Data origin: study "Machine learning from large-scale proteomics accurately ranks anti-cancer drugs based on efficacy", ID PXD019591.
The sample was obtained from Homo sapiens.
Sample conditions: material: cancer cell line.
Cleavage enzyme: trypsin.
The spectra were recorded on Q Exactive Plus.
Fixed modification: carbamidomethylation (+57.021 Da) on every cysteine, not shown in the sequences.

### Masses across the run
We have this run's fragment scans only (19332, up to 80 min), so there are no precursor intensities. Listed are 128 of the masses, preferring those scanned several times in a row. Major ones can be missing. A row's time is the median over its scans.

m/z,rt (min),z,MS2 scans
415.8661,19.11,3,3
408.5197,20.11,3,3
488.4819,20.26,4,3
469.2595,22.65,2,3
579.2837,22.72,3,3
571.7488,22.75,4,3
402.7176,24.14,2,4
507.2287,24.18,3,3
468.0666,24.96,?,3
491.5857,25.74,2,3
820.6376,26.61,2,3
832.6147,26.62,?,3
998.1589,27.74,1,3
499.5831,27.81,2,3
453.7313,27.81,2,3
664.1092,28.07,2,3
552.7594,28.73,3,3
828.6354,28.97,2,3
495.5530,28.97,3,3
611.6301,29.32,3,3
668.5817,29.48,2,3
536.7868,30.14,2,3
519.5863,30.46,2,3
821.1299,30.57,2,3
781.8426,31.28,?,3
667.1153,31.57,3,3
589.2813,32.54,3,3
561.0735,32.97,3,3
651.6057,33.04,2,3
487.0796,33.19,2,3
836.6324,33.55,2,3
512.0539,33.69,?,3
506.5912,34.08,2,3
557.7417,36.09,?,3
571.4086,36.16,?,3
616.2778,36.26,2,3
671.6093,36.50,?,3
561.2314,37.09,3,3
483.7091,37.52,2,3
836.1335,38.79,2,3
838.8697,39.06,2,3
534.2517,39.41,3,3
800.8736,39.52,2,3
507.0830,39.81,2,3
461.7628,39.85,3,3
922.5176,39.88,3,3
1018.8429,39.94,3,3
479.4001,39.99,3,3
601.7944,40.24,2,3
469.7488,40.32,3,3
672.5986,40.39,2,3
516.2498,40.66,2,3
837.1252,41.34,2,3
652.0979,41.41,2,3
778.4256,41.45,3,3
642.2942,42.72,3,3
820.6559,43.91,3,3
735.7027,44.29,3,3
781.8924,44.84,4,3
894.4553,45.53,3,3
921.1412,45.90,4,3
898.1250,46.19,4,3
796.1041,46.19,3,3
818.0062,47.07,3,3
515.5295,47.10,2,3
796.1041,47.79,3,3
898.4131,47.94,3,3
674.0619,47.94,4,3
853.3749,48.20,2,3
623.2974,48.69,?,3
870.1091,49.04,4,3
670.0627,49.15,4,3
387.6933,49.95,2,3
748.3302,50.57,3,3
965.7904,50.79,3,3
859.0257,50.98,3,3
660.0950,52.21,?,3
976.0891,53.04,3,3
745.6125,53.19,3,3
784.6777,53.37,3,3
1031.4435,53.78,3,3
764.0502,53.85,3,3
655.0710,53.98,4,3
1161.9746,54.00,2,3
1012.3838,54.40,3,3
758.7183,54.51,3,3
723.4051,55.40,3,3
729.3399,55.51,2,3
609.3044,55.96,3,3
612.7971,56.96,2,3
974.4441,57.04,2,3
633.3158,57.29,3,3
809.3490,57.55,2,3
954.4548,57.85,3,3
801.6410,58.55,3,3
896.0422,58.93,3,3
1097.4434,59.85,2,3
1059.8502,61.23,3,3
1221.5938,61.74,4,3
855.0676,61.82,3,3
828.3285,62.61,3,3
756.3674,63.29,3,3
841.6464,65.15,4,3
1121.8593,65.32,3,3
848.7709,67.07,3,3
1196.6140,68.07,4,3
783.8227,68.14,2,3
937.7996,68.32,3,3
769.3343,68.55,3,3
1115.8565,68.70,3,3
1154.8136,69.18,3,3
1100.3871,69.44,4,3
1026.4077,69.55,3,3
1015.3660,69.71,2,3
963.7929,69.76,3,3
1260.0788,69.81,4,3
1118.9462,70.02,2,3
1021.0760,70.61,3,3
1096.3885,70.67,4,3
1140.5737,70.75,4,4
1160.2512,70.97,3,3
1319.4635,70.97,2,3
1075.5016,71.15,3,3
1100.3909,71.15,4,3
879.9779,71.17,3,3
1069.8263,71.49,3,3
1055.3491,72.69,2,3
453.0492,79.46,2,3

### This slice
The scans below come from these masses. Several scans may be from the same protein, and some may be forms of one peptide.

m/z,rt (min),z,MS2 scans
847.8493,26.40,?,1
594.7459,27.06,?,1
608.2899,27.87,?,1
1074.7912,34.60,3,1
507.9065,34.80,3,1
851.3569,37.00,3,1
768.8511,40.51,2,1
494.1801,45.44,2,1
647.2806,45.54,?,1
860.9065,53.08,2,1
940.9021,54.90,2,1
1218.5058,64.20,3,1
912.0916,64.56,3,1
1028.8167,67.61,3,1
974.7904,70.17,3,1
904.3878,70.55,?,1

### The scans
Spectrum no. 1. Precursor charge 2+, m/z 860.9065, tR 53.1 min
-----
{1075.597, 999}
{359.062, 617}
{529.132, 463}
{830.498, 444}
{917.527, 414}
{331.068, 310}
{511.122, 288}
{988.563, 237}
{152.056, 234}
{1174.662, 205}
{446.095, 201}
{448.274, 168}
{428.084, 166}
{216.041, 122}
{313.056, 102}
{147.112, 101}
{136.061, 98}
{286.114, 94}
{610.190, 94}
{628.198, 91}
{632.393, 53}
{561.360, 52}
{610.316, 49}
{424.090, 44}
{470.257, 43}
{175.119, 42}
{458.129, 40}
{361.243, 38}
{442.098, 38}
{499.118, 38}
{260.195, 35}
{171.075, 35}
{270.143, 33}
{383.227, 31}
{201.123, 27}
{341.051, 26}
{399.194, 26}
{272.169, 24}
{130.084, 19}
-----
Best candidate: DY(ph)STVSASPTALSTLK
Reliability: 0.99
Source protein: Rho guanine nucleotide exchange factor 5 (ARHGEF5, Q12774)
Fragment assignments: y11 = 1075.597; b2 = 359.062; b4-H2O = 529.132; y8 = 830.498; y9 = 917.527; a2 = 331.068; y10 = 988.563; y12 = 1174.662; b3 = 446.095; y4 = 448.274; b3-H2O = 428.084; Y(ph) immonium = 216.041; y1 = 147.112; b5-H2O = 628.198; y6 = 632.393; y5 = 561.360; internal PTALS = 470.257; y3 = 361.243; y2 = 260.195; internal PTA = 270.143; internal PTAL = 383.227; internal TV = 201.123; b2-H2O = 341.051; y1-NH3 = 130.084

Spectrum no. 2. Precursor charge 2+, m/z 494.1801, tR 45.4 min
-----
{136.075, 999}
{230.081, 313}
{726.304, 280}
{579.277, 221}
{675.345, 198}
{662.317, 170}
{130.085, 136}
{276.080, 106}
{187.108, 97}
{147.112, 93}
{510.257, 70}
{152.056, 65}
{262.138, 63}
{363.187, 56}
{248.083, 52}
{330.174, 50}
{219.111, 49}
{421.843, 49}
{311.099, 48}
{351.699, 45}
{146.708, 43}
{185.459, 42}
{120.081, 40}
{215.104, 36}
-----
Best candidate: YM(ox)S(ph)FTDK
Reliability: 0.98
Source protein: Serine/threonine-protein kinase PAK 1 (PAK1, Q13153)
Fragment assignments: Y immonium = 136.075; y6-H3PO4 = 726.304; y5-H3PO4 = 579.277; y1-NH3 = 130.085; y1 = 147.112; y4 = 510.257; y2 = 262.138; y3 = 363.187; F immonium = 120.081

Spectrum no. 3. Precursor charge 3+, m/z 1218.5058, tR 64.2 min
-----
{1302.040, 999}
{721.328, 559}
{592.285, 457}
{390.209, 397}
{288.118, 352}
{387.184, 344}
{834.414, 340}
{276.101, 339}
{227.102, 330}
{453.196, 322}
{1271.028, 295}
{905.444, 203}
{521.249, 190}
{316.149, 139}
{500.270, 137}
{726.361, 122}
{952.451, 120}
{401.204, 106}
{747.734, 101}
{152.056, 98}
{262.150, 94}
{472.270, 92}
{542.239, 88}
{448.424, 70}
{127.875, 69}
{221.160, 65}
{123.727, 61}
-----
Best candidate: VTDALPEPEPPGAM(ox)AAS(ph)EDEEEEEEALEAMQSR
Reliability: 0.90
Source protein: Charged multivesicular body protein 3 (CHMP3, Q9Y3E7)
Fragment assignments: y6 = 721.328; y5 = 592.285; y3 = 390.209; internal TDA = 288.118; b4 = 387.184; y7 = 834.414; internal GAM(ox) = 276.101; internal PE = 227.102; internal PEPE = 453.196; y8 = 905.444; y4 = 521.249; b3 = 316.149; b5 = 500.270; b7 = 726.361; b9 = 952.451; internal TDAL = 401.204; y2 = 262.150

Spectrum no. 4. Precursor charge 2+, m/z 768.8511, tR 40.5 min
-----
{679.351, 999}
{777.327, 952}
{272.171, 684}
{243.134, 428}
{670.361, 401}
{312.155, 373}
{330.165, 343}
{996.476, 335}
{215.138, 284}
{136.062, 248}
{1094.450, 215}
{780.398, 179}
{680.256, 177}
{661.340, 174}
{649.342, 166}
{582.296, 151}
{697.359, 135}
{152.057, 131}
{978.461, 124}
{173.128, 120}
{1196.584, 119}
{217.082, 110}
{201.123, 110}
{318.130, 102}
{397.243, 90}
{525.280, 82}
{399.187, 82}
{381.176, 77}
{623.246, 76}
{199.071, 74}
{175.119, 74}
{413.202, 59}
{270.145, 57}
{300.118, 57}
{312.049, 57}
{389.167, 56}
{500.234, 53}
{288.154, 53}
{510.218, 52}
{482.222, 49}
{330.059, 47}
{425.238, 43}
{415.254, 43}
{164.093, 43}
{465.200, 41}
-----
Best candidate: LESLSETPGPSS(ph)PR
Reliability: 0.95
Runners-up: LESLSETPGPS(ph)SPR 0.05
Too few site-determining ions to place the modification firmly.
Source protein: Rho guanine nucleotide exchange factor 5 (ARHGEF5, Q12774)
Fragment assignments for the leading candidate: y7-H3PO4 = 679.351; y7 = 777.327; y2 = 272.171; b2 = 243.134; b3-H2O = 312.155; b3 = 330.165; y10-H3PO4 = 996.476; a2 = 215.138; y10 = 1094.450; y8-H3PO4 = 780.398; y6-H3PO4 = 582.296; internal SL-CO = 173.128; y12-H3PO4 = 1196.584; internal ES = 217.082; internal SL = 201.123; internal SET = 318.130; y5-H3PO4 = 525.280; internal ES-H2O = 199.071; y1 = 175.119; internal SLS-H2O = 270.145; internal SET-H2O = 300.118; y7^2 = 389.167; internal SLS = 288.154; b4-H2O = 425.238

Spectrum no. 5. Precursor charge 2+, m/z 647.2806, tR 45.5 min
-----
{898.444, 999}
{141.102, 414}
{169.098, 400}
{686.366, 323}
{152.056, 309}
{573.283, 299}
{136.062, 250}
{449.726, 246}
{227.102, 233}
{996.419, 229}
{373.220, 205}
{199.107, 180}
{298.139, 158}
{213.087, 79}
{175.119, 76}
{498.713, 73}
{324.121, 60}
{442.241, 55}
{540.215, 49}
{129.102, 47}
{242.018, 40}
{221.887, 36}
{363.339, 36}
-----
Best candidate: APEPDLMS(ph)PTR
Reliability: 0.98
Source protein: Dedicator of cytokinesis protein 5 (DOCK5, Q9H7D0)
Fragment assignments: y8-H3PO4 = 898.444; a2 = 141.102; b2 = 169.098; y6-H3PO4 = 686.366; y5-H3PO4 = 573.283; y8-H3PO4^2 = 449.726; internal PE = 227.102; y8 = 996.419; y3 = 373.220; internal PT = 199.107; b3 = 298.139; internal PD = 213.087; y1 = 175.119; y8^2 = 498.713; y4-H3PO4 = 442.241; y4 = 540.215

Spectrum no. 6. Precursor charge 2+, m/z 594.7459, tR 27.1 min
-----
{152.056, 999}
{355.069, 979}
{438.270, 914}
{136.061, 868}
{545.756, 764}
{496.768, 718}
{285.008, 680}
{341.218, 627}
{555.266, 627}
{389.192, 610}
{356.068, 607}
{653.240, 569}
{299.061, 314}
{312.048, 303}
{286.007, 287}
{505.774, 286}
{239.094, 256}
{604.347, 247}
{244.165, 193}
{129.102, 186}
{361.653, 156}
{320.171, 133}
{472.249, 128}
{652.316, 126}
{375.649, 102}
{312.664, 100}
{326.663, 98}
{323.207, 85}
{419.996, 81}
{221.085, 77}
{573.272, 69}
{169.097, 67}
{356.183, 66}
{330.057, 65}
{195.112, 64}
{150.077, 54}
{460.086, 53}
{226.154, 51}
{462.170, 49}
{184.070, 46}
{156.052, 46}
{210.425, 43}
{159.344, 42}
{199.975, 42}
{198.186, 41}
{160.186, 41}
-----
Best candidate: RYS(ph)PS(ph)PPPK
Reliability: 0.99
Source protein: Serine/arginine repetitive matrix protein 1 (SRRM1, Q8IYB3)
Fragment assignments: y4 = 438.270; parent-H3PO4^2 = 545.756; y3 = 341.218; b3-H3PO4 = 389.192; b5-H3PO4 = 653.240; y6-H3PO4 = 604.347; y2 = 244.165; y1-H2O = 129.102; b2 = 320.171; b6-H3PO4^2 = 375.649; y3-H2O = 323.207; y2-H2O = 226.154

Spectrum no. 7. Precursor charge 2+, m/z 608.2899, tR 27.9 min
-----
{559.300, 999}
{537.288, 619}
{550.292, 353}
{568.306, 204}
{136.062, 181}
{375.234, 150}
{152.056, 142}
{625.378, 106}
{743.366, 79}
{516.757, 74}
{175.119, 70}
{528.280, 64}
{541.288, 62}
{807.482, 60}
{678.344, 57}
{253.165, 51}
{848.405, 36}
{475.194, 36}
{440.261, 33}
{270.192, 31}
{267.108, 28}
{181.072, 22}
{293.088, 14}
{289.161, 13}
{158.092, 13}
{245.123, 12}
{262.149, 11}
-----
Best candidate: LRTS(ph)TSDLSR
Reliability: 0.60
Runners-up: LRT(ph)STSDLSR 0.30
Too few site-determining ions to place the modification firmly.
Source protein: Rho GTPase-activating protein 21 (ARHGAP21, Q5T5U3)
Fragment assignments for the leading candidate: parent-H3PO4^2 = 559.300; y3 = 375.234; b7-H3PO4 = 743.366; y1 = 175.119; y6 = 678.344; b2-NH3 = 253.165; y8-H3PO4 = 848.405; b4-H3PO4 = 440.261; b2 = 270.192; y1-NH3 = 158.092; y2-NH3 = 245.123; y2 = 262.149

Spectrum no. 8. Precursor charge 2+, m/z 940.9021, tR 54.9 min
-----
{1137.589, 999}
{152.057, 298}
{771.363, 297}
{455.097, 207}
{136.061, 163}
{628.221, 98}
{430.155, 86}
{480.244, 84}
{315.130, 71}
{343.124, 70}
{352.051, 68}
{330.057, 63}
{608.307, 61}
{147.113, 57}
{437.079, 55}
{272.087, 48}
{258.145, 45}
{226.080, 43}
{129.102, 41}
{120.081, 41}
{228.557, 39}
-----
Best candidate: SDS(ph)ASSEPVGIYQGFEK
Reliability: 0.45
Runners-up: S(ph)DSASSEPVGIYQGFEK 0.30; SDSAS(ph)SEPVGIYQGFEK 0.15; SDSASS(ph)EPVGIYQGFEK 0.05
Too few site-determining ions to place the modification firmly.
Source protein: Protein kinase C delta type (PRKCD, Q05655)
Fragment assignments for the leading candidate: y10 = 1137.589; y6 = 771.363; b5-H3PO4 = 430.155; y4 = 480.244; b4-H3PO4 = 343.124; b3-H2O = 352.051; y5 = 608.307; y1 = 147.113; b3-H3PO4 = 272.087; y2-H2O = 258.145; y1-H2O = 129.102; F immonium = 120.081

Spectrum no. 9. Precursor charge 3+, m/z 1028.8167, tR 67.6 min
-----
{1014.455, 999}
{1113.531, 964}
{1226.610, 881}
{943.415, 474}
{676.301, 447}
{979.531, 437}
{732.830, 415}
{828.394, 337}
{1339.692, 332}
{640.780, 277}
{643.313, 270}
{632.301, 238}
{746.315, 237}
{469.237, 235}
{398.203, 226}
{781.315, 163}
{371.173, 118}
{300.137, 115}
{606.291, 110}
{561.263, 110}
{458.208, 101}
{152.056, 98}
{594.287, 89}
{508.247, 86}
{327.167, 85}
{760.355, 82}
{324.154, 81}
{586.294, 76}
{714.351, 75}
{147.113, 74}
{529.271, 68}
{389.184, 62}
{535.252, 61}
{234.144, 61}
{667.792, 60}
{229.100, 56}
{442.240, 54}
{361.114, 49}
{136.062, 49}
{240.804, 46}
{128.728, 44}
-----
Best candidate: TTPPEAAQNGQS(ph)PMAALILVADNAGGSHASK
Reliability: 0.75
Runners-up: TT(ph)PPEAAQNGQSPMAALILVADNAGGSHASK 0.10
Too few site-determining ions to place the modification firmly.
Source protein: Interferon regulatory factor 2-binding protein 2 (IRF2BP2, Q7Z5L9)
Fragment assignments for the leading candidate: y11 = 1014.455; y12 = 1113.531; y13 = 1226.610; y10 = 943.415; y9 = 828.394; y14 = 1339.692; y7 = 643.313; internal PMAA = 371.173; internal PMA = 300.137; internal PPEAAQ = 594.287; internal PPE = 324.154; y6 = 586.294; y8 = 714.351; y1 = 147.113; y5 = 529.271; y2 = 234.144; internal PM = 229.100; y4 = 442.240

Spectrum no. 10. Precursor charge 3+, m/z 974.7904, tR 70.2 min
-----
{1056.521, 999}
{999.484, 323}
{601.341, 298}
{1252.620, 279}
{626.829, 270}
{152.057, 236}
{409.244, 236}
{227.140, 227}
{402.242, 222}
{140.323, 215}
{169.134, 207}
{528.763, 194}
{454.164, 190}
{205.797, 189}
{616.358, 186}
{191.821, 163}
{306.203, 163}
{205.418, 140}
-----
Best candidate: (ac)-ALVTVSRS(ph)PPGSGAST(ph)PVGPWDQAVQR
Reliability: 0.10
Runners-up: (ac)-ALVT(ph)VSRS(ph)PPGSGASTPVGPWDQAVQR 0.10; (ac)-ALVTVSRS(ph)PPGS(ph)GASTPVGPWDQAVQR 0.05; (ac)-ALVT(ph)VSRSPPGSGAST(ph)PVGPWDQAVQR 0.05
Too few site-determining ions to place the modification firmly.
Source protein: Protein phosphatase Slingshot homolog 3 (SSH3, Q8TE77), if the peptide is right
Fragment assignments for the leading candidate: y9 = 1056.521; y8 = 999.484; y5 = 601.341; y11 = 1252.620; y11^2 = 626.829; b4-H2O = 409.244; b2 = 227.140; y3 = 402.242; y9^2 = 528.763

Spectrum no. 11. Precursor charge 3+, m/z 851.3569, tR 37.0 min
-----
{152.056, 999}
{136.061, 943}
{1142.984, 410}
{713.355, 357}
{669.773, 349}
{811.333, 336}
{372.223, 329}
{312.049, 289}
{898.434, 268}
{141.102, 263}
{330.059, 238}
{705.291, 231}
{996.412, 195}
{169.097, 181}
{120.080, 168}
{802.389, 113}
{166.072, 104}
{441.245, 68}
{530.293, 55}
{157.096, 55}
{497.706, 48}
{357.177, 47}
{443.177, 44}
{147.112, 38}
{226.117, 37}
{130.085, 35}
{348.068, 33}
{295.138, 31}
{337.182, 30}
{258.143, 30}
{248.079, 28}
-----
Best candidate: APSEEELHGDQTDFGQGSQS(ph)PQK
Reliability: 0.85
Source protein: Protein phosphatase Slingshot homolog 3 (SSH3, Q8TE77)
Fragment assignments: y7-H3PO4 = 713.355; y7 = 811.333; y3 = 372.223; y9-H3PO4 = 898.434; a2 = 141.102; b13^2 = 705.291; y9 = 996.412; b2 = 169.097; F immonium = 120.080; y4-H3PO4 = 441.245; internal PSEE = 443.177; y1 = 147.112; internal PQ = 226.117; y1-NH3 = 130.085; y2-NH3 = 258.143

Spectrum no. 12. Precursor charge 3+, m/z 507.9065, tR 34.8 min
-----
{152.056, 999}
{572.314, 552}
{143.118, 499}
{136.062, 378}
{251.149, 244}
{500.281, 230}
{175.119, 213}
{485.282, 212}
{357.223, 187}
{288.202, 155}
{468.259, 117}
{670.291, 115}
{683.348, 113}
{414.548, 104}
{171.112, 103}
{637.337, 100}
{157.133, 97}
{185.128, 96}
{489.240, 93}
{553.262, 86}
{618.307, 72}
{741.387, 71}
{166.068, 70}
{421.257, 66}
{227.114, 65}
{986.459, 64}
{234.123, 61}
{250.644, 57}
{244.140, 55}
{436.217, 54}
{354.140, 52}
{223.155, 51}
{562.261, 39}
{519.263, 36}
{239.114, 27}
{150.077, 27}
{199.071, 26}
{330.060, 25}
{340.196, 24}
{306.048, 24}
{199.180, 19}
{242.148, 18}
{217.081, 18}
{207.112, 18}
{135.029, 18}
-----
Best candidate: GILHTDSQSQS(ph)LR
Reliability: 0.98
Source protein: Tyrosine-protein phosphatase non-receptor type 14 (PTPN14, Q15678)
Fragment assignments: y5-H3PO4 = 572.314; a2 = 143.118; y1 = 175.119; y4-H3PO4 = 485.282; y3-H3PO4 = 357.223; y2 = 288.202; y5 = 670.291; b2 = 171.112; b6 = 637.337; b4 = 421.257; internal HTD = 354.140

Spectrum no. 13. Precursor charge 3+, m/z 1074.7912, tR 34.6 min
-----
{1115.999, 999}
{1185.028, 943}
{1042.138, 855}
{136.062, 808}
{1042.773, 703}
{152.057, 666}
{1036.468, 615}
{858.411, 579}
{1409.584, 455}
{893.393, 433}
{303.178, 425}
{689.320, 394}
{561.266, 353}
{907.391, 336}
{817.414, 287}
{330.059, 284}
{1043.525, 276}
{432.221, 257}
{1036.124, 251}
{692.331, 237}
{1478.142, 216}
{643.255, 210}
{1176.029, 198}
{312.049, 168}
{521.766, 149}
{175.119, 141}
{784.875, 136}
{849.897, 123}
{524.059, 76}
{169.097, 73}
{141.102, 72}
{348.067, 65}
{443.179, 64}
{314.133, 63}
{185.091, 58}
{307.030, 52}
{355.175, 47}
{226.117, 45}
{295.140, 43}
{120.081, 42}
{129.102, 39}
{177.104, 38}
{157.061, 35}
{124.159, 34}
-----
Best candidate: APSEEELHGDQTDFGQGSQS(ph)PQKQEEQR
Reliability: 0.70
Runners-up: APSEEELHGDQTDFGQGS(ph)QSPQKQEEQR 0.30
Too few site-determining ions to place the modification firmly.
Source protein: Protein phosphatase Slingshot homolog 3 (SSH3, Q8TE77)
Fragment assignments for the leading candidate: y21-H3PO4^2 = 1185.028; parent-H3PO4^3 = 1042.138; y15-H3PO4^2 = 858.411; b13 = 1409.584; b8 = 893.393; y2 = 303.178; y5 = 689.320; y4 = 561.266; y15^2 = 907.391; y6 = 817.414; y3 = 432.221; y12-H3PO4^2 = 692.331; b6 = 643.255; y8^2 = 521.766; y1 = 175.119; y14-H3PO4^2 = 784.875; b2 = 169.097; a2 = 141.102; internal PSEE = 443.179; internal PSE = 314.133; internal PS = 185.091; internal PQ = 226.117; F immonium = 120.081

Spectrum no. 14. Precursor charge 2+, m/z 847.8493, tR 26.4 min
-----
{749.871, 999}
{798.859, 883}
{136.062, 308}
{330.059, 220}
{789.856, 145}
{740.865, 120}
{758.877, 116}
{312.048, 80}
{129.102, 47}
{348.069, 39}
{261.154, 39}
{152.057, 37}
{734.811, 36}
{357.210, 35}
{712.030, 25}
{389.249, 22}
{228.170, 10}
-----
Best candidate: KVELS(ph)ES(ph)EEDKGGK
Reliability: 0.90
Source protein: Serine/arginine repetitive matrix protein 1 (SRRM1, Q8IYB3)
Fragment assignments: parent-H3PO4^2 = 798.859; y1-H2O = 129.102; y3 = 261.154; y13-H3PO4^2 = 734.811; b3 = 357.210; y4 = 389.249; b2 = 228.170

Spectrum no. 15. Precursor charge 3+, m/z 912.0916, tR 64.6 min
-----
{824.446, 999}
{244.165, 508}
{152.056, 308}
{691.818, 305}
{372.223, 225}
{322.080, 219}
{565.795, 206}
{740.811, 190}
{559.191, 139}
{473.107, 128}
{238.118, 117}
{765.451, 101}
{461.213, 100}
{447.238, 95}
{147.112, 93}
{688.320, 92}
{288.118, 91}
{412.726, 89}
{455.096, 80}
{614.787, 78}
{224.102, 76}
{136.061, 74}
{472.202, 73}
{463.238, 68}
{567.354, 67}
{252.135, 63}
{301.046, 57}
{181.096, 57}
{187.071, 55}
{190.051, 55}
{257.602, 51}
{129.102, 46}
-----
Best candidate: ADTTTPTPTAILAPGS(ph)PAS(ph)PPGSLEPK
Reliability: 0.90
Source protein: Bromodomain-containing protein 2 (BRD2, P25440)
Fragment assignments: y8 = 824.446; y2 = 244.165; y14-H3PO4^2 = 691.818; internal PGS(ph) = 322.080; y14^2 = 740.811; y9-H3PO4^2 = 447.238; y1 = 147.112; b7 = 688.320; b3 = 288.118; y8^2 = 412.726; y12-H3PO4^2 = 614.787; b5-H2O = 472.202; internal PPG = 252.135; b2 = 187.071; y1-H2O = 129.102

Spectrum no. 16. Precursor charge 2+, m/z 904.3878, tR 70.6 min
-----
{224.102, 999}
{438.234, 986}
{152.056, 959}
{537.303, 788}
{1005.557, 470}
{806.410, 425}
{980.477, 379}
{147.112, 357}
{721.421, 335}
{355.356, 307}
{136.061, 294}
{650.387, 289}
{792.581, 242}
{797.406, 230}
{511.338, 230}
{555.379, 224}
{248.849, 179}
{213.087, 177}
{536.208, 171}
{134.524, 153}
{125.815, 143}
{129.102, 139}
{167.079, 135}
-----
Best candidate: S(ph)PGGGS(ph)EANGLALVSGFK
Reliability: 0.90
Source protein: Tight junction protein ZO-3 (TJP3, O95049)
Fragment assignments: b3-H3PO4 = 224.102; y4 = 438.234; y5 = 537.303; y10 = 1005.557; y1 = 147.112; y7 = 721.421; y6 = 650.387; y1-H2O = 129.102; b2-H3PO4 = 167.079

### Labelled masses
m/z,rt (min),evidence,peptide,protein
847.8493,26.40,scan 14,KVELS(ph)ES(ph)EEDKGGK,SRRM1
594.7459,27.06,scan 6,RYS(ph)PS(ph)PPPK,SRRM1
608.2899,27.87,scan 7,LRTS(ph)TSDLSR (site uncertain),ARHGAP21
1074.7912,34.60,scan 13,APSEEELHGDQTDFGQGSQS(ph)PQKQEEQR (site uncertain),SSH3
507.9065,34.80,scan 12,GILHTDSQSQS(ph)LR,PTPN14
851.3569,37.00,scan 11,APSEEELHGDQTDFGQGSQS(ph)PQK,SSH3
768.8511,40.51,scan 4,LESLSETPGPSS(ph)PR (site uncertain),ARHGEF5
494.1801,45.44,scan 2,YM(ox)S(ph)FTDK,PAK1
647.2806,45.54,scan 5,APEPDLMS(ph)PTR,DOCK5
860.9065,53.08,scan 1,DY(ph)STVSASPTALSTLK,ARHGEF5
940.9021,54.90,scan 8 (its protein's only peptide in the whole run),SDS(ph)ASSEPVGIYQGFEK (site uncertain),PRKCD (rests on one peptide)
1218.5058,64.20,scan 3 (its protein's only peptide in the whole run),VTDALPEPEPPGAM(ox)AAS(ph)EDEEEEEEALEAMQSR,CHMP3 (rests on one peptide)
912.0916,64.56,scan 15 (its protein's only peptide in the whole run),ADTTTPTPTAILAPGS(ph)PAS(ph)PPGSLEPK,BRD2 (rests on one peptide)
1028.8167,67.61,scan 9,TTPPEAAQNGQS(ph)PMAALILVADNAGGSHASK (site uncertain),IRF2BP2
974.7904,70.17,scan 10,(ac)-ALVTVSRS(ph)PPGSGAST(ph)PVGPWDQAVQR (only a guess),"SSH3, if the peptide is right"
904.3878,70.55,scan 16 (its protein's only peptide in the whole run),S(ph)PGGGS(ph)EANGLALVSGFK,TJP3 (rests on one peptide)

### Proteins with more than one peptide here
- Scans 1 and 4: 2 peptides of Rho guanine nucleotide exchange factor 5 (ARHGEF5, Q12774). These scans cover residues 655-670 and 1115-1128 of its 1597 residues.
- Scans 6 and 14: 2 peptides of Serine/arginine repetitive matrix protein 1 (SRRM1, Q8IYB3). These scans cover residues 459-472 and 603-611 of its 904 residues.
- Scans 11 and 13: 2 peptides of Protein phosphatase Slingshot homolog 3 (SSH3, Q8TE77). These scans cover residues 68-95 of its 659 residues. Scan 10 may belong here too.